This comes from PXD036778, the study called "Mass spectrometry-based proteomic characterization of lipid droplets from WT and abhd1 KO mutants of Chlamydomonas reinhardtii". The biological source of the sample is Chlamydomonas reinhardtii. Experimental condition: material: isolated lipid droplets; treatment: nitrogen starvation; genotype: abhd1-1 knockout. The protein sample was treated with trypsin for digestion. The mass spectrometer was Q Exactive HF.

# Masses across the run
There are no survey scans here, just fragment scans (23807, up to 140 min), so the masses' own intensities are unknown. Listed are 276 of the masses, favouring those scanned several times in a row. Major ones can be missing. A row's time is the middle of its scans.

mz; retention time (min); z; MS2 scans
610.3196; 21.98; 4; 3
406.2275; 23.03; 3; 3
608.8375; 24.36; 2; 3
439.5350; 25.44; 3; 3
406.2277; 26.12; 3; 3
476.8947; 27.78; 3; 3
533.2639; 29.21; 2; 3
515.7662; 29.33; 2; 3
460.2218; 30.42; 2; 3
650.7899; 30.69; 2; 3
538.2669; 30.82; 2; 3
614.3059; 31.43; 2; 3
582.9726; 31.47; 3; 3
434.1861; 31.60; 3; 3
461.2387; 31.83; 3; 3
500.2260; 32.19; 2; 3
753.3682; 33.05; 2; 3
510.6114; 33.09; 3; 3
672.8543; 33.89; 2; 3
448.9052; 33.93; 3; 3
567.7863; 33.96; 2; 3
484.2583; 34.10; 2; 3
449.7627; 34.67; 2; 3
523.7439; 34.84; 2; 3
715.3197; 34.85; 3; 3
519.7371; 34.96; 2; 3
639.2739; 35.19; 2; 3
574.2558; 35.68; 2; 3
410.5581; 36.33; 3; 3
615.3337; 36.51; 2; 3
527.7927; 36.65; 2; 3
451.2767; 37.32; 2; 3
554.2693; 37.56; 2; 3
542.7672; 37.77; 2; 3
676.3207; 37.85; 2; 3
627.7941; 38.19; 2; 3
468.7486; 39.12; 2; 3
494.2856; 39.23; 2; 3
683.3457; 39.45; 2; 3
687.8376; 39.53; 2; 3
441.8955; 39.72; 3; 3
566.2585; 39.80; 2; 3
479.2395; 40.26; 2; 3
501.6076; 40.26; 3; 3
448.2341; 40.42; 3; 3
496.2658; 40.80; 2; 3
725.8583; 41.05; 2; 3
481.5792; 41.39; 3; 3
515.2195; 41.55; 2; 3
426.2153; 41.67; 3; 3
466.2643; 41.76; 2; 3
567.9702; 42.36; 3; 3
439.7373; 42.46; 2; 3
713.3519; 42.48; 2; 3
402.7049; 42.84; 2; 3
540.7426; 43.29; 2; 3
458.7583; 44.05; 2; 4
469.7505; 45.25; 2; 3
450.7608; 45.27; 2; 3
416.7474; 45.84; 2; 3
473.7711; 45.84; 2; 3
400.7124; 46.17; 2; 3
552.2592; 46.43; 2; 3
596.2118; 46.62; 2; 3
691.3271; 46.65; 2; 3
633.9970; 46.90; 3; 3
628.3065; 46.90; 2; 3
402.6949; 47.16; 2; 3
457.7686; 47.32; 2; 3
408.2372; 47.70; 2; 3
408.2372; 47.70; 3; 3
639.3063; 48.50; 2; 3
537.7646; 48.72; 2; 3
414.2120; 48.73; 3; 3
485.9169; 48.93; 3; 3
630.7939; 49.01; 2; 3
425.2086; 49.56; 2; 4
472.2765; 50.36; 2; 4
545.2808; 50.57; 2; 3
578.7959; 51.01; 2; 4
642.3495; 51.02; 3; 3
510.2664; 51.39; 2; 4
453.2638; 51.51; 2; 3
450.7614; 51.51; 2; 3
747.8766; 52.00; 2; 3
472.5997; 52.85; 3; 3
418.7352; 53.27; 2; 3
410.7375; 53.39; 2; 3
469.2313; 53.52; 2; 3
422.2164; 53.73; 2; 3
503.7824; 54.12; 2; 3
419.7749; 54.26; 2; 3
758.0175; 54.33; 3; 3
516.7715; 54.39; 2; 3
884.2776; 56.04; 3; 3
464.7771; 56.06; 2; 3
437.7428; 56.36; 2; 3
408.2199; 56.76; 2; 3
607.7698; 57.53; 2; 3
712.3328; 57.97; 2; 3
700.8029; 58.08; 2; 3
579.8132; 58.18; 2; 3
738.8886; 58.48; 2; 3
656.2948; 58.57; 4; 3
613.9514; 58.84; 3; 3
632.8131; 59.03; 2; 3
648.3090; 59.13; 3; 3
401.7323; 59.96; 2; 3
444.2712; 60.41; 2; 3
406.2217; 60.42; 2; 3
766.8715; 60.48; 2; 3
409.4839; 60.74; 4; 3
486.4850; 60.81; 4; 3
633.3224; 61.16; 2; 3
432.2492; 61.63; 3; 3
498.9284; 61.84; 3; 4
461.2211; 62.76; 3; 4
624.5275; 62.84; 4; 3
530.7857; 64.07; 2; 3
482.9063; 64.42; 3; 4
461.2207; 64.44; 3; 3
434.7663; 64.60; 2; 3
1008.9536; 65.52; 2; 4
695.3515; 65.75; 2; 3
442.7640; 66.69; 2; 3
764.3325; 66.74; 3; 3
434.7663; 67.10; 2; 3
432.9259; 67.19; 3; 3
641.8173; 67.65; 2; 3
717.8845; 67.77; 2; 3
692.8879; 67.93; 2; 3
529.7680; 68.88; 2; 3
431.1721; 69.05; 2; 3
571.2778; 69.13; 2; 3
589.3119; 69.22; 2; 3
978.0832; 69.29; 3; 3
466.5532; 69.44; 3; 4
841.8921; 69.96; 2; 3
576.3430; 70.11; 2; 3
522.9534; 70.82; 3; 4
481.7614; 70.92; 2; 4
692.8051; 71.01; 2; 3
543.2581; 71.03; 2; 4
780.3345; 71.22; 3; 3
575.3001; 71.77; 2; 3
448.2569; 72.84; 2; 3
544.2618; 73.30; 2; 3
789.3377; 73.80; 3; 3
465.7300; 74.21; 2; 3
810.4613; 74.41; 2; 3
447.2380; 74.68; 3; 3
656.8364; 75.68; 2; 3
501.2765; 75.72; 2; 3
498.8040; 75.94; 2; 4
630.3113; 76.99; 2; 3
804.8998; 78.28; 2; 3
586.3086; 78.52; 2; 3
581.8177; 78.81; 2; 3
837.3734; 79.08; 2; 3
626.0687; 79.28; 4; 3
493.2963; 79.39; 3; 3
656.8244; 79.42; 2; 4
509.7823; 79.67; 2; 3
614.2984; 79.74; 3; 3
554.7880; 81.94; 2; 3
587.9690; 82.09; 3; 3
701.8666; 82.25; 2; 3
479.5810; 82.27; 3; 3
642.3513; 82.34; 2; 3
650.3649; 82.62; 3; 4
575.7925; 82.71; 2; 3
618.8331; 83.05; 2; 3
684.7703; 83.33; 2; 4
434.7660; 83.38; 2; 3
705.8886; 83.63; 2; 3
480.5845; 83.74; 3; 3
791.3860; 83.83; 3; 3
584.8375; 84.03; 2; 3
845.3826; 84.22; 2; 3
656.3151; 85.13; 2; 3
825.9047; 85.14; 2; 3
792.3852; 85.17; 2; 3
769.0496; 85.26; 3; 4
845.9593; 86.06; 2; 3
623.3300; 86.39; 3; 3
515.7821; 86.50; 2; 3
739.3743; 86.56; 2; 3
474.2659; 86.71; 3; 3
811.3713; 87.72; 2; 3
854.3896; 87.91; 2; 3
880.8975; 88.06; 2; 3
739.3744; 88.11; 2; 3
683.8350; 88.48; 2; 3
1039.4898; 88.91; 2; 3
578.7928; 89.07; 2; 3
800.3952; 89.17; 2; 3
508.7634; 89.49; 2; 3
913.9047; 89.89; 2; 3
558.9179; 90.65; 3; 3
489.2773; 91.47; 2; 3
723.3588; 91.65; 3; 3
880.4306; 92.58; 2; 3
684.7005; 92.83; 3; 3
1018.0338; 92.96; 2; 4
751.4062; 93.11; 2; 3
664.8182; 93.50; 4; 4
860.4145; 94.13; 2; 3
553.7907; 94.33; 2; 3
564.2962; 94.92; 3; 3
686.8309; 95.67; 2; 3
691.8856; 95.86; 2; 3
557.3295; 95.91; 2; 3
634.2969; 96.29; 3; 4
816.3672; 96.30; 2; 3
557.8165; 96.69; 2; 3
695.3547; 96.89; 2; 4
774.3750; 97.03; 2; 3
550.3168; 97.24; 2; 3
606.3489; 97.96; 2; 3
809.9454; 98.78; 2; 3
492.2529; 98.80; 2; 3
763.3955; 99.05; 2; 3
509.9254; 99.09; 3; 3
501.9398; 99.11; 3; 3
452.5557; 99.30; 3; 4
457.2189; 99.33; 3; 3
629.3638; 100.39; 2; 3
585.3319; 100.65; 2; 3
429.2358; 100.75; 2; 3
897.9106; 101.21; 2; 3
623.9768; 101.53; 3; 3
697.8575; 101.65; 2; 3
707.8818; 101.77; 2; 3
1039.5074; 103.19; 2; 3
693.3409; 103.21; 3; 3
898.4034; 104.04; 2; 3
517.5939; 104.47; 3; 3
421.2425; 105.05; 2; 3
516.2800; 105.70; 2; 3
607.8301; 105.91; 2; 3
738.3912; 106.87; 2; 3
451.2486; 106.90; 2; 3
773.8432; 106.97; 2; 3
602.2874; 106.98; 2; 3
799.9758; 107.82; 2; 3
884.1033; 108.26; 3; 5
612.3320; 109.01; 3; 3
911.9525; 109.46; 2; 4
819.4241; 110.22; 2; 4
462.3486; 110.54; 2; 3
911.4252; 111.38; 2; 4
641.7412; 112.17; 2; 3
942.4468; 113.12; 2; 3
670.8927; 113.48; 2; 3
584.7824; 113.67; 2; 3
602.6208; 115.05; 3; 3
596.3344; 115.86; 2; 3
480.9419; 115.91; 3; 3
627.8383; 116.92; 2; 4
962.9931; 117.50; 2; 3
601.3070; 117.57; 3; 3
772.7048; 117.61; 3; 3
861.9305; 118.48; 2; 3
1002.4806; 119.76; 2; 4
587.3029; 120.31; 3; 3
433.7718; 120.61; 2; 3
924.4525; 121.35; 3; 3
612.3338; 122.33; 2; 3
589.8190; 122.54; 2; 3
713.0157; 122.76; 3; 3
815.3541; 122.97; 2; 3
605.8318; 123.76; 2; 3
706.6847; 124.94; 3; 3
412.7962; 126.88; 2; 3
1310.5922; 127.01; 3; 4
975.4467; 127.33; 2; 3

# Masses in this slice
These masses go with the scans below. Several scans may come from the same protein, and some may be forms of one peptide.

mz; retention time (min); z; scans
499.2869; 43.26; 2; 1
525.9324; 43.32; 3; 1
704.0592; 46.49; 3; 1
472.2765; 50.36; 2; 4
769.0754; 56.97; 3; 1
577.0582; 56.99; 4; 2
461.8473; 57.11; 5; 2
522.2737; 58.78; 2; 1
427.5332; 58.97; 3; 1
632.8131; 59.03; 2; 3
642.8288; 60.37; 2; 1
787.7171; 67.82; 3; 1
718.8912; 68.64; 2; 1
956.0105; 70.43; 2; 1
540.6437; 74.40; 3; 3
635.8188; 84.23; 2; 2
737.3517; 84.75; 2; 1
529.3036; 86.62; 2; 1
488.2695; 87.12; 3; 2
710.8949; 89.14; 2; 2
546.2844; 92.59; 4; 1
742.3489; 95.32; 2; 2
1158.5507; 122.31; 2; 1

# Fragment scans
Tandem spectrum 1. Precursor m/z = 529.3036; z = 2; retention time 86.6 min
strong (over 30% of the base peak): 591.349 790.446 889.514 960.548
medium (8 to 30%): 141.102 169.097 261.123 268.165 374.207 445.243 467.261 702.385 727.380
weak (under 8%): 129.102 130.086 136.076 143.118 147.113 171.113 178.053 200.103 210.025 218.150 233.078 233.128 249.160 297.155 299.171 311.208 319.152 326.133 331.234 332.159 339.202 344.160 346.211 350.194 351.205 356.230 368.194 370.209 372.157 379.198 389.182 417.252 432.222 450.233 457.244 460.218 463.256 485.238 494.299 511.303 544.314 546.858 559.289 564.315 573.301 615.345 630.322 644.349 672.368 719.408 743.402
Peptide: PAVAQPYIAK
Probability: 0.99
From: Uncharacterized protein (CHLRE_09g405500v5, A0A2K3DF70)
Fragment annotation:
- y_1-H2O, 129.102
- y_1-NH3, 130.086
- immonium Y, 136.076
- a_2, 141.102
- int. AV-CO, 143.118
- y_1, 147.113
- b_2, 169.097
- int. AV, 171.113
- int. AQ, 200.103
- y_2, 218.150
- int. PY-CO, 233.128
- int. PY, 261.123
- b_3, 268.165
- int. AQP, 297.155
- int. VAQ, 299.171
- a_4, 311.208
- y_3, 331.234
- b_4, 339.202
- int. AVAQ, 370.209
- int. PYI, 374.207
- int. QPY, 389.182
- int. PYIA, 445.243
- b_5-NH3, 450.233
- int. AQPY, 460.218
- b_5, 467.261
- y_4, 494.299
- b_6, 564.315
- y_5, 591.349
- y_6-NH3, 702.385
- y_6, 719.408
- b_7, 727.380
- y_7, 790.446
- y_8, 889.514
- y_9, 960.548

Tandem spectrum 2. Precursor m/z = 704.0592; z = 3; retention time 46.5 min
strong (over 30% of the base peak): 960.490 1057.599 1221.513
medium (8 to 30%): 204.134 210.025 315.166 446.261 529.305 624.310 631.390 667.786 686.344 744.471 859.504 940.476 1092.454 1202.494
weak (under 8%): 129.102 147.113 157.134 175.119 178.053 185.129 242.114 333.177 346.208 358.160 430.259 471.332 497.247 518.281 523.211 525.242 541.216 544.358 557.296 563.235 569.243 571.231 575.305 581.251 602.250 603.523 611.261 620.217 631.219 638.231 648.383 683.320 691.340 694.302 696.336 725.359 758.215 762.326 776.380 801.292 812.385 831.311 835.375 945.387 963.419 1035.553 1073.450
Peptide: STAQHVTSKLPTDLSVAKAR
Probability: 0.99
From: Uncharacterized protein (CHLRE_09g405500v5, A0A2K3DF70)
Fragment annotation:
- y_1, 175.119
- b_3-H2O, 242.114
- y_8++, 430.259
- a_5, 497.247
- b_10-H2O++, 518.281
- b_5, 525.242
- y_10++, 529.305
- y_5, 544.358
- b_6, 624.310
- y_6, 631.390
- b_7, 725.359
- y_7, 744.471
- b_8, 812.385
- y_8, 859.504
- b_10-H2O, 1035.553
- y_10, 1057.599

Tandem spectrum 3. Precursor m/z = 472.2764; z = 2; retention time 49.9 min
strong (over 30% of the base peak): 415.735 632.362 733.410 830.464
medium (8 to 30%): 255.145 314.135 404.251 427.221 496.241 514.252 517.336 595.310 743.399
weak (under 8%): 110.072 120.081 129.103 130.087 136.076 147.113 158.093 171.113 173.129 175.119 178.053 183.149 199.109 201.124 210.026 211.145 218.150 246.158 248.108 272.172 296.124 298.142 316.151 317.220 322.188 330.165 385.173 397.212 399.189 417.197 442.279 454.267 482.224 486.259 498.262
Peptide: LPTDLSVAK
Probability: 0.99
From: Uncharacterized protein (CHLRE_09g405500v5, A0A2K3DF70)
Fragment annotation:
- y_1-H2O, 129.103
- y_1-NH3, 130.087
- y_1, 147.113
- int. VA, 171.113
- a_2, 183.149
- int. PT, 199.109
- y_2-NH3, 201.124
- b_2, 211.145
- y_2, 218.150
- int. PTD-H2O, 296.124
- int. DLS-H2O, 298.142
- int. PTD, 314.135
- int. DLS, 316.151
- y_3, 317.220
- int. TDL, 330.165
- y_4, 404.251
- y_8++, 415.735
- int. TDLS, 417.197
- b_4, 427.221
- int. PTDLS, 514.252
- y_5, 517.336
- y_6, 632.362
- y_7, 733.410
- y_8, 830.464

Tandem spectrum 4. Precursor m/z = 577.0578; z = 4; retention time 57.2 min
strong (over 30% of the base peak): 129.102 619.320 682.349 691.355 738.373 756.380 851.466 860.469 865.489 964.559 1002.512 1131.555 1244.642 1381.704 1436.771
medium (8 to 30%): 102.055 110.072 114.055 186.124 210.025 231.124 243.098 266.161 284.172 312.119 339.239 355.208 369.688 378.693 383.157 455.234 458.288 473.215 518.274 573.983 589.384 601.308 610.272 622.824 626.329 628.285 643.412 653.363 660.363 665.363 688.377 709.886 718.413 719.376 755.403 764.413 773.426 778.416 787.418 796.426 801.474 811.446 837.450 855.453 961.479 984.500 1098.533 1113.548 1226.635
Peptide: (+42.01)-AESAGKPLKHLEFVHTYAHK
Probability: 0.99
From: Uncharacterized protein (CHLRE_09g405500v5, A0A2K3DF70)
Fragment annotation:
- immonium E, 102.055
- immonium H, 110.072
- b_1, 114.055
- y_1-H2O, 129.102
- int. GK, 186.124
- b_2, 243.098
- y_2-H2O, 266.161
- y_2, 284.172
- b_3-H2O, 312.119
- int. KPL, 339.239
- y_3, 355.208
- y_6-H2O++, 369.688
- y_6++, 378.693
- b_4-H2O, 383.157
- int. HTYA, 473.215
- y_4, 518.274
- y_14+++, 573.983
- int. PLKHL, 589.384
- y_5-H2O, 601.308
- y_5, 619.320
- y_10++, 622.824
- y_11-H2O++, 682.349
- y_18+++, 688.377
- y_11++, 691.355
- y_6-H2O, 738.373
- y_12++, 755.403
- y_6, 756.380
- b_8-H2O, 778.416
- b_8, 796.426
- y_14-H2O++, 851.466
- y_7, 855.453
- y_14++, 860.469
- y_8-H2O, 984.500
- y_8, 1002.512
- y_9-H2O, 1113.548
- y_9, 1131.555
- y_10-H2O, 1226.635
- y_10, 1244.642
- y_11, 1381.704

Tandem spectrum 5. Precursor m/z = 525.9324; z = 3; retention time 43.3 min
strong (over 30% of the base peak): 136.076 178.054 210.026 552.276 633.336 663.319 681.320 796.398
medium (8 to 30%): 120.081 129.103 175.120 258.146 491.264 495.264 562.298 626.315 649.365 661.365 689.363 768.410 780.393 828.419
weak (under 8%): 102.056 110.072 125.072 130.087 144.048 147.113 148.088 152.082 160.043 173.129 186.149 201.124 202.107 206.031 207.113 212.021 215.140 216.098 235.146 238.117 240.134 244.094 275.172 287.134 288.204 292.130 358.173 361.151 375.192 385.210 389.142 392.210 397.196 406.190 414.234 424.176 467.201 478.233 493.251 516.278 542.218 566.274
Peptide: KFASGAAYVEGGYQK
Probability: 0.99
From: Uncharacterized protein (CHLRE_09g405500v5, A0A2K3DF70)
Fragment annotation:
- immonium E, 102.056
- immonium F, 120.081
- y_1-H2O, 129.103
- y_1-NH3, 130.087
- immonium Y, 136.076
- y_1, 147.113
- int. ASG, 216.098
- int. EGG, 244.094
- y_2-NH3, 258.146
- y_2, 275.172
- int. ASGA, 287.134
- int. YQ, 292.130
- y_4-NH3, 478.233
- b_5, 491.264
- y_4, 495.264
- y_5, 552.276
- b_6, 562.298
- b_7, 633.336
- y_6-H2O, 663.319
- y_6, 681.320
- a_8, 768.410
- y_7, 780.393
- b_8, 796.398

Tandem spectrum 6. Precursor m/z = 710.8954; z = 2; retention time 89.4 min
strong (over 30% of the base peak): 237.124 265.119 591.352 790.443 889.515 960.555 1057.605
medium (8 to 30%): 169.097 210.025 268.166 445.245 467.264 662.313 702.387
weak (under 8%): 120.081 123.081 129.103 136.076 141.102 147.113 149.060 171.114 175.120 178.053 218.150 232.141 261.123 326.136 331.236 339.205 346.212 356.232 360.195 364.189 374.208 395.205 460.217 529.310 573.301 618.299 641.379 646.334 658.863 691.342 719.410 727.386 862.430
Compared with scan 1, this peptide measures about 363.18 Da heavier. Shared peaks include scan 1's y_1, y_2, y_3, y_5, y_6, y_7, y_8 and y_9. Shifted by that mass: scan 1's b_4 to 702.387 (b_7 here).
Peptide: TYVPAVAQPYIAK
Probability: 0.99
From: Uncharacterized protein (CHLRE_09g405500v5, A0A2K3DF70)
Fragment annotation:
- y_1-H2O, 129.103
- immonium Y, 136.076
- int. PA-CO, 141.102
- y_1, 147.113
- int. PA, 169.097
- int. AV, 171.114
- y_2, 218.150
- a_2, 237.124
- int. PY, 261.123
- b_2, 265.119
- int. VPA, 268.166
- y_3, 331.236
- int. PAVA, 339.205
- int. YVP, 360.195
- b_3, 364.189
- int. PYI, 374.208
- int. PYIA, 445.245
- int. AQPY, 460.217
- int. PAVAQ, 467.264
- y_10++, 529.310
- y_5, 591.352
- b_7, 702.387
- y_6, 719.410
- y_7, 790.443
- y_8, 889.515
- y_9, 960.555
- y_10, 1057.605

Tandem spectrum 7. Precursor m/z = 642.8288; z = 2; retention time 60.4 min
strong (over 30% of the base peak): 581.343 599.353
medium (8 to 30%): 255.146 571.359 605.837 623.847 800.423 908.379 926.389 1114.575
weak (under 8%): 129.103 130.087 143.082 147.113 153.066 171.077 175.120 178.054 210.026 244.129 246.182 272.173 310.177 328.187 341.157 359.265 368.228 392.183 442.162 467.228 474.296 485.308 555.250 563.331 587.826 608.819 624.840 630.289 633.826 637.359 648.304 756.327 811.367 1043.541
Peptide: (+42.01)-GAADKYYDLVK
Probability: 0.90
From: Uncharacterized protein (CHLRE_09g405500v5, A0A2K3DF70)
Fragment annotation:
- y_1-H2O, 129.103
- y_1-NH3, 130.087
- a_2, 143.082
- y_1, 147.113
- b_2-H2O, 153.066
- b_2, 171.077
- y_2, 246.182
- y_5-H2O++, 310.177
- int. DLV, 328.187
- y_3, 359.265
- int. YDL, 392.183
- int. YYD, 442.162
- b_5-H2O, 467.228
- y_4, 474.296
- int. YYDL, 555.250
- b_6-H2O, 630.289
- p-H2O++, 633.826
- y_5, 637.359
- b_6, 648.304
- y_6, 800.423
- b_7, 811.367
- b_8-H2O, 908.379
- b_8, 926.389
- y_8, 1043.541
- y_9, 1114.575

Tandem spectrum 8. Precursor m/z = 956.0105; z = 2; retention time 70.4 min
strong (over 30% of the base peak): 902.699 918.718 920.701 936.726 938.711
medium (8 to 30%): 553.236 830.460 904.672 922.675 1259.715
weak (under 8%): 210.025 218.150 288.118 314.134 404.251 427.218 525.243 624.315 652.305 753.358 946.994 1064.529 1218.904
Peptide: S(+27.99)TAQHVTSKLPTDLSVAK
Probability: 0.20
Runners-up: (+27.99)-STAQHVTSKLPTDLSVAK (0.10); ST(+27.99)AQHVTSKLPTDLSVAK (0.05)
The fragments leave the site open.
From: Uncharacterized protein (CHLRE_09g405500v5, A0A2K3DF70), if the peptide is right
Fragment annotation under the best match:
- y_2, 218.150
- b_3, 288.118
- y_4, 404.251
- a_5, 525.243
- b_5, 553.236
- b_6, 652.305
- b_7, 753.358
- y_8, 830.460
- p-H2O++, 946.994
- b_10-NH3, 1064.529
- y_12, 1259.715

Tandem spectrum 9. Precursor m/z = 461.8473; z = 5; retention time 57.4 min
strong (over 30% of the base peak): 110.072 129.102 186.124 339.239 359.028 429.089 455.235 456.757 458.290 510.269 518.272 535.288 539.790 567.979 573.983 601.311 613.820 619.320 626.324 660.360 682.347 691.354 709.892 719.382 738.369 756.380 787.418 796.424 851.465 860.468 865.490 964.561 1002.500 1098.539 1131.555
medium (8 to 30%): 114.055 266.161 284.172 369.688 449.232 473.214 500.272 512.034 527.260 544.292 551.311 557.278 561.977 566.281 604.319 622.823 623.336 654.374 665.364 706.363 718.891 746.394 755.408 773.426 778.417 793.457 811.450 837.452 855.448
The same neutral mass as scan 4, at another charge and at about the same time. Recurring here: scan 4's y_7, y_8, y_9, y_10++, y_11++, y_12++, y_14++ and y_14+++.
Peptide: (+42.01)-AESAGKPLKHLEFVHTYAHK
Probability: 0.99
From: Uncharacterized protein (CHLRE_09g405500v5, A0A2K3DF70)
Fragment annotation:
- immonium H, 110.072
- b_1, 114.055
- y_1-H2O, 129.102
- int. GK, 186.124
- y_2-H2O, 266.161
- y_2, 284.172
- int. KPL, 339.239
- y_6-H2O++, 369.688
- int. HTYA, 473.214
- y_4, 518.272
- int. HLEF, 527.260
- y_9-H2O++, 557.278
- y_9++, 566.281
- y_14+++, 573.983
- y_5-H2O, 601.311
- y_10-H2O++, 613.820
- y_5, 619.320
- y_10++, 622.823
- y_11-H2O++, 682.347
- y_11++, 691.354
- y_6-H2O, 738.369
- y_12-H2O++, 746.394
- y_12++, 755.408
- y_6, 756.380
- b_8-H2O, 778.417
- b_8, 796.424
- y_14-H2O++, 851.465
- y_7, 855.448
- y_14++, 860.468
- y_8, 1002.500
- y_9, 1131.555

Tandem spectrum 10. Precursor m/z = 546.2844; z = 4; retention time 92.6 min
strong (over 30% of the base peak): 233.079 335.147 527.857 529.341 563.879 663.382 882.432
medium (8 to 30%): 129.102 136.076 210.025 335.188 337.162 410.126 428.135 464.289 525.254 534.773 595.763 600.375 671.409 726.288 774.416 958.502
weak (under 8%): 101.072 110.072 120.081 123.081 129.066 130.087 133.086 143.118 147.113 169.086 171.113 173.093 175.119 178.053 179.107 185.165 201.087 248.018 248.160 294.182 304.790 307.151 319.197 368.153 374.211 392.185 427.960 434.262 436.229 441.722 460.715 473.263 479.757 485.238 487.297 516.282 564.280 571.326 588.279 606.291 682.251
Peptide: GAADKYYDLVKSTAQHVTSK
Probability: 0.90
From: Uncharacterized protein (CHLRE_09g405500v5, A0A2K3DF70)
Fragment annotation:
- a_2, 101.072
- immonium H, 110.072
- b_2, 129.066
- y_1-H2O, 129.102
- y_1-NH3, 130.087
- immonium Y, 136.076
- y_1, 147.113
- y_3, 335.188
- y_4, 434.262
- y_8++, 436.229
- y_9++, 479.757
- y_5, 571.326
- b_6-H2O, 588.279
- b_6, 606.291
- y_9, 958.502

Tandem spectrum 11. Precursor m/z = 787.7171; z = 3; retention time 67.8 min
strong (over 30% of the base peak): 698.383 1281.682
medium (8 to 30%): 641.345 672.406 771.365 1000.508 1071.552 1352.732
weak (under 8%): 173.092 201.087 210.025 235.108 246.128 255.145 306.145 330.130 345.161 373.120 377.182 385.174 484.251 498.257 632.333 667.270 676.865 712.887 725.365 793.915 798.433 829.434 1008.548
Peptide: AEETC(+57.02)LAYAAPLATKATDHAEK
Probability: 0.90
From: Uncharacterized protein (CHLRE_09g405500v5, A0A2K3DF70)
Fragment annotation:
- a_2, 173.092
- b_2, 201.087
- int. AY, 235.108
- int. AYA, 306.145
- b_3, 330.130
- int. C(+57.02)LA, 345.161
- y_7-H2O++, 377.182
- y_4, 484.251
- y_12++, 641.345
- y_13++, 676.865
- y_7, 771.365
- y_15++, 793.915
- y_16++, 829.434
- y_9, 1000.508
- y_10, 1071.552
- y_12, 1281.682
- y_13, 1352.732

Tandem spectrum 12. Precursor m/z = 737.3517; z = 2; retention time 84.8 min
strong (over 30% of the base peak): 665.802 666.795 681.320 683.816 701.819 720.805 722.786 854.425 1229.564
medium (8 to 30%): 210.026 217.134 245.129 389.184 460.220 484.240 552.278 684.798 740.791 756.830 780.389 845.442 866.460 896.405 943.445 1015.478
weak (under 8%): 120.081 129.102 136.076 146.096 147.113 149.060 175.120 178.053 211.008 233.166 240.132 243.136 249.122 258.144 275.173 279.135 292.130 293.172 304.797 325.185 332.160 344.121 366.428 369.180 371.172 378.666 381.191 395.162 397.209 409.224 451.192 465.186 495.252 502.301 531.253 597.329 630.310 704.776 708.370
Relative to scan 5, the neutral mass is about 102.09 Da lighter. Recurring here: that scan's y_1, y_2, y_4, y_5, y_6 and y_7. Shifted by that mass: that scan's b_5 to 389.184 (b_4 here), b_6 to 460.220 (b_5 here), b_7 to 531.253 (b_6 here).
Peptide: (+26.02)-FASGAAYVEGGYQK
Probability: 0.90
From: Uncharacterized protein (CHLRE_09g405500v5, A0A2K3DF70)
Fragment annotation:
- immonium F, 120.081
- y_1-H2O, 129.102
- immonium Y, 136.076
- a_1, 146.096
- y_1, 147.113
- a_2, 217.134
- b_2, 245.129
- y_2-NH3, 258.144
- y_2, 275.173
- b_3, 332.160
- b_4-H2O, 371.172
- b_4, 389.184
- b_5, 460.220
- y_4, 495.252
- b_6, 531.253
- y_5, 552.278
- y_6, 681.320
- y_7, 780.389
- y_8, 943.445
- y_12, 1229.564

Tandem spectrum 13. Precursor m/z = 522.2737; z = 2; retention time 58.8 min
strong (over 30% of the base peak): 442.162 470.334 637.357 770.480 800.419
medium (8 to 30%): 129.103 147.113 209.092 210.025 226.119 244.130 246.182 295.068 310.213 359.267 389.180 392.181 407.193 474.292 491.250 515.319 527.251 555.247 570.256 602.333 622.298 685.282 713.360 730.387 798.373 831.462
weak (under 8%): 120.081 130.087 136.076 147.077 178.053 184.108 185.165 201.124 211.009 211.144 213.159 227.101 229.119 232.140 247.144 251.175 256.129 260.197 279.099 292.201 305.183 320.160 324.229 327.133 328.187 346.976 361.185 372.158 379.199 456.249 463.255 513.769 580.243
Compared with scan 7, the neutral mass is about 241.11 Da lighter. Shared peaks include that scan's y_1, y_2, y_3, y_4, y_5 and y_6. Shifted by that mass: scan 7's b_6 to 407.193 (b_3 here), b_7 to 570.256 (b_4 here), b_8 to 685.282 (b_5 here).
Peptide: DKYYDLVK
Probability: 0.99
From: Uncharacterized protein (CHLRE_09g405500v5, A0A2K3DF70)
Fragment annotation:
- y_1-H2O, 129.103
- y_1-NH3, 130.087
- immonium Y, 136.076
- y_1, 147.113
- b_2-H2O, 226.119
- b_2-NH3, 227.101
- b_2, 244.130
- y_2, 246.182
- int. DLV, 328.187
- y_3, 359.267
- a_3, 379.199
- b_3-H2O, 389.180
- int. YDL, 392.181
- b_3, 407.193
- int. YYD, 442.162
- y_7-NH3++, 456.249
- y_4, 474.292
- int. YDLV, 491.250
- int. YYDL, 555.247
- b_4, 570.256
- y_5, 637.357
- b_5, 685.282
- b_6, 798.373
- y_6, 800.419

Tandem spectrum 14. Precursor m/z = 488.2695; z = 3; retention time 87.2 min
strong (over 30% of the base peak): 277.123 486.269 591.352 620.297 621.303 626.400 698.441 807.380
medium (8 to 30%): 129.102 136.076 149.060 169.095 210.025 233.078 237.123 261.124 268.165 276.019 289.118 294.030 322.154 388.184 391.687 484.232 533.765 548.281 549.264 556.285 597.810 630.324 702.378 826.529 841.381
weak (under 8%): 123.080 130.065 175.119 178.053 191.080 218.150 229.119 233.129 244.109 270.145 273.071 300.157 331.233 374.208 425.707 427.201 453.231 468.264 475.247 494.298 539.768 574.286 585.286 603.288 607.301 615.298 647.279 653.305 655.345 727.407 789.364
Peptide: (+42.01)-TYVPAVAQPYIAK
Probability: 0.40
From: Uncharacterized protein (CHLRE_09g405500v5, A0A2K3DF70), if the peptide is right
Fragment annotation:
- y_1-H2O, 129.102
- immonium Y, 136.076
- y_2, 218.150
- b_2-H2O, 289.118
- y_3, 331.233
- b_3-H2O, 388.184
- y_4, 494.298
- b_5, 574.286
- y_5, 591.352
- b_6-H2O, 655.345
- y_6-NH3, 702.378

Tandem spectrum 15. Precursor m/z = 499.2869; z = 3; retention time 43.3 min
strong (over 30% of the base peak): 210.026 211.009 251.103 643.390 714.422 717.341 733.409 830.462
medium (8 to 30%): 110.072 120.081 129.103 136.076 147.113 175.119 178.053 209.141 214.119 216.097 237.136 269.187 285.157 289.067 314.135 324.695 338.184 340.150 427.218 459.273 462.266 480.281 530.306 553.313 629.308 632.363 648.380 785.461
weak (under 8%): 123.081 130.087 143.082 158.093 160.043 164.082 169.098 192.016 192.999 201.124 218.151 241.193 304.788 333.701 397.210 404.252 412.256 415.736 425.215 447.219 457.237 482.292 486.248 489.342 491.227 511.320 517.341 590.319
Relative to scan 3, this peptide measures about 552.30 Da heavier. The peaks in common include that scan's y_1, y_2, y_4, y_5, y_6, y_7, y_8 and y_8++.
Peptide: HVTSKLPTDLSVAK
Probability: 0.99
From: Uncharacterized protein (CHLRE_09g405500v5, A0A2K3DF70)
Fragment annotation:
- immonium H, 110.072
- y_1-H2O, 129.103
- y_1-NH3, 130.087
- y_1, 147.113
- y_2-NH3, 201.124
- a_2, 209.141
- y_2, 218.151
- b_2, 237.136
- int. PTD, 314.135
- b_6-H2O++, 324.695
- b_6++, 333.701
- b_3, 338.184
- y_4, 404.252
- y_8++, 415.736
- b_4, 425.215
- int. LPTD, 427.218
- y_5, 517.341
- b_5, 553.313
- b_11++, 590.319
- y_6, 632.363
- b_6-H2O, 648.380
- y_7, 733.409
- y_8, 830.462

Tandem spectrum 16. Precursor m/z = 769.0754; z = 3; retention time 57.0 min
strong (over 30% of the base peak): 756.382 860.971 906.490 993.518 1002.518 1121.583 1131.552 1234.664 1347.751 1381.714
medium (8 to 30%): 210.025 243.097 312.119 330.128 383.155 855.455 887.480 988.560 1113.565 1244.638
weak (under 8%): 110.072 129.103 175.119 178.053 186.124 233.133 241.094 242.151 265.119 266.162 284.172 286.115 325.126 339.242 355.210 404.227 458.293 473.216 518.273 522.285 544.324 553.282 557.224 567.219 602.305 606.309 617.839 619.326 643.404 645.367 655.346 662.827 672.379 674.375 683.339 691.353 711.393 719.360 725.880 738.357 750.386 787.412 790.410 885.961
The same neutral mass as scan 4, in a different charge state and at about the same time. The peaks in common include scan 4's y_5, y_6, y_7, y_8, y_9, y_10, y_11 and y_11++.
Peptide: (+42.01)-AESAGKPLKHLEFVHTYAHK
Probability: 0.99
From: Uncharacterized protein (CHLRE_09g405500v5, A0A2K3DF70)
Fragment annotation:
- immonium H, 110.072
- y_1-H2O, 129.103
- int. GK, 186.124
- b_2, 243.097
- int. TY, 265.119
- y_2-H2O, 266.162
- y_2, 284.172
- b_3-H2O, 312.119
- b_3, 330.128
- int. KPL, 339.242
- y_3, 355.210
- b_4-H2O, 383.155
- int. HTYA, 473.216
- y_4, 518.273
- b_10-H2O++, 522.285
- y_5, 619.326
- a_7, 655.346
- b_7, 683.339
- y_11++, 691.353
- b_13++, 725.880
- y_6-H2O, 738.357
- y_6, 756.382
- y_7, 855.455
- b_16-NH3++, 885.961
- b_9-H2O, 906.490
- y_17++, 988.560
- y_8, 1002.518
- y_9-H2O, 1113.565
- y_9, 1131.552
- y_10, 1244.638
- y_11, 1381.714
Likely interfering peptide: GGGGGGGGGASTSVLLQSPHQQLQR (3+), giving y_1 175.119, b_5 286.115, y_4 544.324, y_5 672.379, y_8 993.518, y_9 1121.583, y_10 1234.664, y_11 1347.751

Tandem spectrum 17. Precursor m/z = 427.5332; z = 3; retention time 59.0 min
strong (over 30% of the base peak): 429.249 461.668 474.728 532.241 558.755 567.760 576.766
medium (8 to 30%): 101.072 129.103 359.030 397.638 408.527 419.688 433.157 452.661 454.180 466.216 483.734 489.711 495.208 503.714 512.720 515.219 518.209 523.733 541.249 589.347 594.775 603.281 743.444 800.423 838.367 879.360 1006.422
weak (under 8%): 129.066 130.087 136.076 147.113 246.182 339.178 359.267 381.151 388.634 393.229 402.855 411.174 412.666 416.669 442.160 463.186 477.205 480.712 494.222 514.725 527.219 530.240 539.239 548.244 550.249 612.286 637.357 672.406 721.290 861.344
Against scan 7, this peptide measures about 4.07 Da lighter. The peaks in common include scan 7's y_1, y_2 and y_3.
Peptide: GAADKYYDLVK, carrying a calcium ion in place of two protons (+37.947 Da) at an undetermined site
Probability: 0.90
From: Uncharacterized protein (CHLRE_09g405500v5, A0A2K3DF70)
Fragment annotation:
- a_2, 101.072
- b_2, 129.066
- y_1-H2O, 129.103
- y_1-NH3, 130.087
- immonium Y, 136.076
- y_1, 147.113
- y_2, 246.182
- y_3, 359.267
- y_10+++, 408.527
- y_6-NH3++, 411.174
- y_6++, 419.688
- b_8-H2O++, 452.661
- b_8++, 461.668
- y_7-H2O++, 474.728
- y_7++, 483.734
- y_4-NH3, 495.208
- b_9++, 518.209
- y_8-H2O++, 532.241
- y_8++, 541.249
- y_9-H2O++, 567.760
- y_9++, 576.766
- y_10-H2O++, 603.281
- y_10++, 612.286
- y_6, 838.367

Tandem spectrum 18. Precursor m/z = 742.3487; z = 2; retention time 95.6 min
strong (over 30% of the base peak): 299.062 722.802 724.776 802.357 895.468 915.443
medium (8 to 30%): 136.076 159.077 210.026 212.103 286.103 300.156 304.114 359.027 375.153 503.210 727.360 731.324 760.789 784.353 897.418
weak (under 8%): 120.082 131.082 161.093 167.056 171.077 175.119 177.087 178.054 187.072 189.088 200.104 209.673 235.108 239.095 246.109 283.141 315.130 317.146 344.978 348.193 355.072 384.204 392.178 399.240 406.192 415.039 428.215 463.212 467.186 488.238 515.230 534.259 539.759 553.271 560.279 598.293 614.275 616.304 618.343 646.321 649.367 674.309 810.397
Peptide: STDAQLDALYAASAS
Probability: 0.99
From: Uncharacterized protein (CHLRE_09g405500v5, A0A2K3DF70)
Fragment annotation:
- immonium Y, 136.076
- y_2-H2O, 159.077
- a_2, 161.093
- b_2-H2O, 171.077
- y_2, 177.087
- int. DA, 187.072
- b_2, 189.088
- int. AQ, 200.104
- int. YA, 235.108
- y_3-H2O, 246.109
- b_3-H2O, 286.103
- int. LDA, 300.156
- b_3, 304.114
- int. DAQ, 315.130
- y_4-H2O, 317.146
- int. ALY, 348.193
- b_4, 375.153
- y_5, 406.192
- int. DAQL, 428.215
- b_5, 503.210
- b_6-H2O, 598.293
- b_6, 616.304
- b_7, 731.324
- b_8-H2O, 784.353
- b_8, 802.357
- b_9, 915.443

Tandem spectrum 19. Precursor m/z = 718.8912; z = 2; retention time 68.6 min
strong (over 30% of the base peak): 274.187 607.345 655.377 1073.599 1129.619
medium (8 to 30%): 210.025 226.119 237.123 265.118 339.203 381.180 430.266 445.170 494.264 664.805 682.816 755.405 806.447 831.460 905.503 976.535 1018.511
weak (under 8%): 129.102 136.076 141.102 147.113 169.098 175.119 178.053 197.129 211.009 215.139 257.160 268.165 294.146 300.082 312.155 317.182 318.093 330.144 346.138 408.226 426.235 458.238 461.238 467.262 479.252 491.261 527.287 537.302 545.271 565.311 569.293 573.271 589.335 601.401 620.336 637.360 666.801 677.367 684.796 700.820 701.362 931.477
Against scan 6, the neutral mass is about 15.99 Da heavier. Recurring here: scan 6's b_2 and y_1. Moved by the same mass: scan 6's y_5 to 607.345, y_7 to 806.447, y_8 to 905.503, y_9 to 976.535, y_10 to 1073.599.
Peptide: TYVPAVAQP(+15.99)YIAK
Probability: 0.70
From: Uncharacterized protein (CHLRE_09g405500v5, A0A2K3DF70), if the peptide is right
Fragment annotation:
- y_1-H2O, 129.102
- immonium Y, 136.076
- y_1, 147.113
- a_2, 237.123
- b_2, 265.118
- int. VPA, 268.165
- int. PAVA, 339.203
- b_4, 461.238
- int. PAVAQ, 467.262
- y_10++, 537.302
- y_5, 607.345
- y_7, 806.447
- y_8, 905.503
- y_9, 976.535
- y_10, 1073.599

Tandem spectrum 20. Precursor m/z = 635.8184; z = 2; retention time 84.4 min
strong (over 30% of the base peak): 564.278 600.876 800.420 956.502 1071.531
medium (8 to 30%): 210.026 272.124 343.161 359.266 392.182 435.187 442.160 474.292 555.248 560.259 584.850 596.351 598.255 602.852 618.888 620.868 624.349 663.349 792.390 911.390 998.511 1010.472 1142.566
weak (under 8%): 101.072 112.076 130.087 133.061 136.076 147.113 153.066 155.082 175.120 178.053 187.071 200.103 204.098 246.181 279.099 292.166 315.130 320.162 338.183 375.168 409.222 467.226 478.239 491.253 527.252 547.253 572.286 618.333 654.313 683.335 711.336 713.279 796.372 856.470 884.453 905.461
Against scan 17, this peptide measures about 9.96 Da lighter. Recurring here: that scan's y_1, y_2 and y_3.
Peptide: GAADK(+27.99)YYDLVK
Probability: 0.90
From: Uncharacterized protein (CHLRE_09g405500v5, A0A2K3DF70)
Fragment annotation:
- a_2, 101.072
- y_1-NH3, 130.087
- immonium Y, 136.076
- y_1, 147.113
- b_3, 200.103
- y_2, 246.181
- b_4, 315.130
- int. ADK(+27.99), 343.161
- y_3, 359.266
- int. YDL, 392.182
- int. DK(+27.99)Y, 435.187
- int. YYD, 442.160
- y_4, 474.292
- int. YDLV, 491.253
- int. YYDL, 555.248
- int. DK(+27.99)YY, 598.255
- y_6, 800.420
- y_7, 956.502
- y_8, 1071.531
- y_9, 1142.566

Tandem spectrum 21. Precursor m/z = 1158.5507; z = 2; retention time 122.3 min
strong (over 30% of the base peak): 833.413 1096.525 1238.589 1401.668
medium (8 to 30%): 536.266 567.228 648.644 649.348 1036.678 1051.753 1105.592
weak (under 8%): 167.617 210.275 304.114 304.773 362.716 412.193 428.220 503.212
Peptide: STDAQLDALYAASASW(+15.99)LSSSQK
Probability: 0.35
From: Uncharacterized protein (CHLRE_09g405500v5, A0A2K3DF70), if the peptide is right
Fragment annotation:
- b_3, 304.114
- b_5, 503.212
- y_5, 536.266
- y_6, 649.348
- y_7-H2O, 833.413
- y_10, 1096.525
- y_12, 1238.589
- y_13, 1401.668

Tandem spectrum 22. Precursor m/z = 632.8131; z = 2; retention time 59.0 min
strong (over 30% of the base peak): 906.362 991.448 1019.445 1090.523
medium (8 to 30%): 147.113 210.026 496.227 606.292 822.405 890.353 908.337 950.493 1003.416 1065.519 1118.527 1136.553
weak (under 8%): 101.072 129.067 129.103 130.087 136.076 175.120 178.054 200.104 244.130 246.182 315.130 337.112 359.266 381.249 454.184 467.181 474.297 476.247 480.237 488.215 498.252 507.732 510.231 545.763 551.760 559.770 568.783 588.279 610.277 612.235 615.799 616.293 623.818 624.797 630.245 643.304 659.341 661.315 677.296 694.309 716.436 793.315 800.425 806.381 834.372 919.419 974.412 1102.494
Relative to scan 20, the neutral mass is about 6.01 Da lighter. Recurring here: that scan's b_3, b_4, y_1, y_2 and y_3. Shifted by that mass: that scan's y_7 to 950.493, y_8 to 1065.519, y_9 to 1136.553.
Peptide: GAADKYYDLVK with a sodium ion in place of a proton (+21.982 Da); the site is not settled
Probability: 0.90
From: Uncharacterized protein (CHLRE_09g405500v5, A0A2K3DF70)
Fragment annotation:
- a_2, 101.072
- b_2, 129.067
- y_1-H2O, 129.103
- y_1-NH3, 130.087
- immonium Y, 136.076
- y_1, 147.113
- b_3, 200.104
- int. DK, 244.130
- y_2, 246.182
- b_4, 315.130
- y_3, 359.266
- b_9++, 510.231
- b_10++, 559.770
- y_9++, 568.783
- b_6-H2O, 588.279
- b_6, 606.292
- p-H2O++, 623.818
- y_5, 659.341
- y_6, 822.405
- b_8, 906.362
- y_7, 950.493
- a_9, 991.448
- b_9, 1019.445
- y_8, 1065.519
- a_10, 1090.523
- b_10, 1118.527
- y_9, 1136.553

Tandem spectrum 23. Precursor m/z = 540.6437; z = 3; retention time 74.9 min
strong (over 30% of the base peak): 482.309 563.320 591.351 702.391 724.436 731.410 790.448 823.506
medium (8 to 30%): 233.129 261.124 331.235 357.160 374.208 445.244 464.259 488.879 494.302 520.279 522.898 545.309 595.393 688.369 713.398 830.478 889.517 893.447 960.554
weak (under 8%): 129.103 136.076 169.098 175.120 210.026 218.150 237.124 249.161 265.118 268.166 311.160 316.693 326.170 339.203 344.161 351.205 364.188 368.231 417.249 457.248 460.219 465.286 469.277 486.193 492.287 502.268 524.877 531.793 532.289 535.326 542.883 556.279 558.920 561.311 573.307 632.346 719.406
Compared with scan 6, this peptide measures about 199.13 Da heavier. The peaks in common include scan 6's y_2, y_3, y_5, y_6, y_7, y_8 and y_9. Shifted by that mass: scan 6's b_3 to 563.320 (b_5 here).
Peptide: AKTYVPAVAQPYIAK
Probability: 0.99
From: Uncharacterized protein (CHLRE_09g405500v5, A0A2K3DF70)
Fragment annotation:
- y_1-H2O, 129.103
- immonium Y, 136.076
- int. PA, 169.098
- y_2, 218.150
- int. PY-CO, 233.129
- int. TY-CO, 237.124
- int. PY, 261.124
- int. TY, 265.118
- int. VPA, 268.166
- y_3, 331.235
- int. PAVA, 339.203
- int. TYV, 364.188
- int. PYI, 374.208
- int. PYIA, 445.244
- int. AQPY, 460.219
- y_4, 494.302
- int. QPYI, 502.268
- a_5, 535.326
- b_5-H2O, 545.309
- b_5, 563.320
- y_5, 591.351
- b_7-H2O, 713.398
- y_6, 719.406
- b_7, 731.410
- y_7, 790.448
- b_8, 830.478
- y_8, 889.517
- y_9, 960.554

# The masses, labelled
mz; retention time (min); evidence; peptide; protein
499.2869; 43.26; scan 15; HVTSKLPTDLSVAK; Uncharacterized protein (A0A2K3DF70)
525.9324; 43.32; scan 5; KFASGAAYVEGGYQK; Uncharacterized protein (A0A2K3DF70)
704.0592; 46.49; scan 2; STAQHVTSKLPTDLSVAKAR; Uncharacterized protein (A0A2K3DF70)
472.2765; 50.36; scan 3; LPTDLSVAK; Uncharacterized protein (A0A2K3DF70)
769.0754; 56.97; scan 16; (+42.01)-AESAGKPLKHLEFVHTYAHK; Uncharacterized protein (A0A2K3DF70)
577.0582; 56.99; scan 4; (+42.01)-AESAGKPLKHLEFVHTYAHK; Uncharacterized protein (A0A2K3DF70)
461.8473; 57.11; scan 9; (+42.01)-AESAGKPLKHLEFVHTYAHK; Uncharacterized protein (A0A2K3DF70)
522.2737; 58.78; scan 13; DKYYDLVK; Uncharacterized protein (A0A2K3DF70)
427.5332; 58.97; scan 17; GAADKYYDLVK and a calcium ion in place of two protons (+37.947 Da), position not fixed by the fragments; Uncharacterized protein (A0A2K3DF70)
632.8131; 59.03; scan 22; GAADKYYDLVK with a sodium ion in place of a proton (+21.982 Da) (unlocalised); Uncharacterized protein (A0A2K3DF70)
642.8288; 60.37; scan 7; (+42.01)-GAADKYYDLVK; Uncharacterized protein (A0A2K3DF70)
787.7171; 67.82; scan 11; AEETC(+57.02)LAYAAPLATKATDHAEK; Uncharacterized protein (A0A2K3DF70)
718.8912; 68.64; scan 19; TYVPAVAQP(+15.99)YIAK (uncertain); Uncharacterized protein (A0A2K3DF70), if the peptide is right
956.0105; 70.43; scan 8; S(+27.99)TAQHVTSKLPTDLSVAK (only a guess); Uncharacterized protein (A0A2K3DF70), if the peptide is right
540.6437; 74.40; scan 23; AKTYVPAVAQPYIAK; Uncharacterized protein (A0A2K3DF70)
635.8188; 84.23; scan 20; GAADK(+27.99)YYDLVK; Uncharacterized protein (A0A2K3DF70)
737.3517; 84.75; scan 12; (+26.02)-FASGAAYVEGGYQK; Uncharacterized protein (A0A2K3DF70)
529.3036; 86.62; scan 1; PAVAQPYIAK; Uncharacterized protein (A0A2K3DF70)
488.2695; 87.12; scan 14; (+42.01)-TYVPAVAQPYIAK (only a guess); Uncharacterized protein (A0A2K3DF70), if the peptide is right
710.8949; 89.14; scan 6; TYVPAVAQPYIAK; Uncharacterized protein (A0A2K3DF70)
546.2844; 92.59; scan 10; GAADKYYDLVKSTAQHVTSK; Uncharacterized protein (A0A2K3DF70)
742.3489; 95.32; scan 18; STDAQLDALYAASAS; Uncharacterized protein (A0A2K3DF70)
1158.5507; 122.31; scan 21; STDAQLDALYAASASW(+15.99)LSSSQK (only a guess); Uncharacterized protein (A0A2K3DF70), if the peptide is right

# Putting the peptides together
- Scans 1, 2, 3, 4, 5, 6, 7, 9, 10, 11, 12, 13, 15, 16, 17, 18, 20, 22 and 23: 14 peptides of Uncharacterized protein (CHLRE_09g405500v5, A0A2K3DF70). These scans cover residues 2-72, 76-90 and 108-138 of its 255 residues. Scans 8, 14, 19 and 21 may belong here too.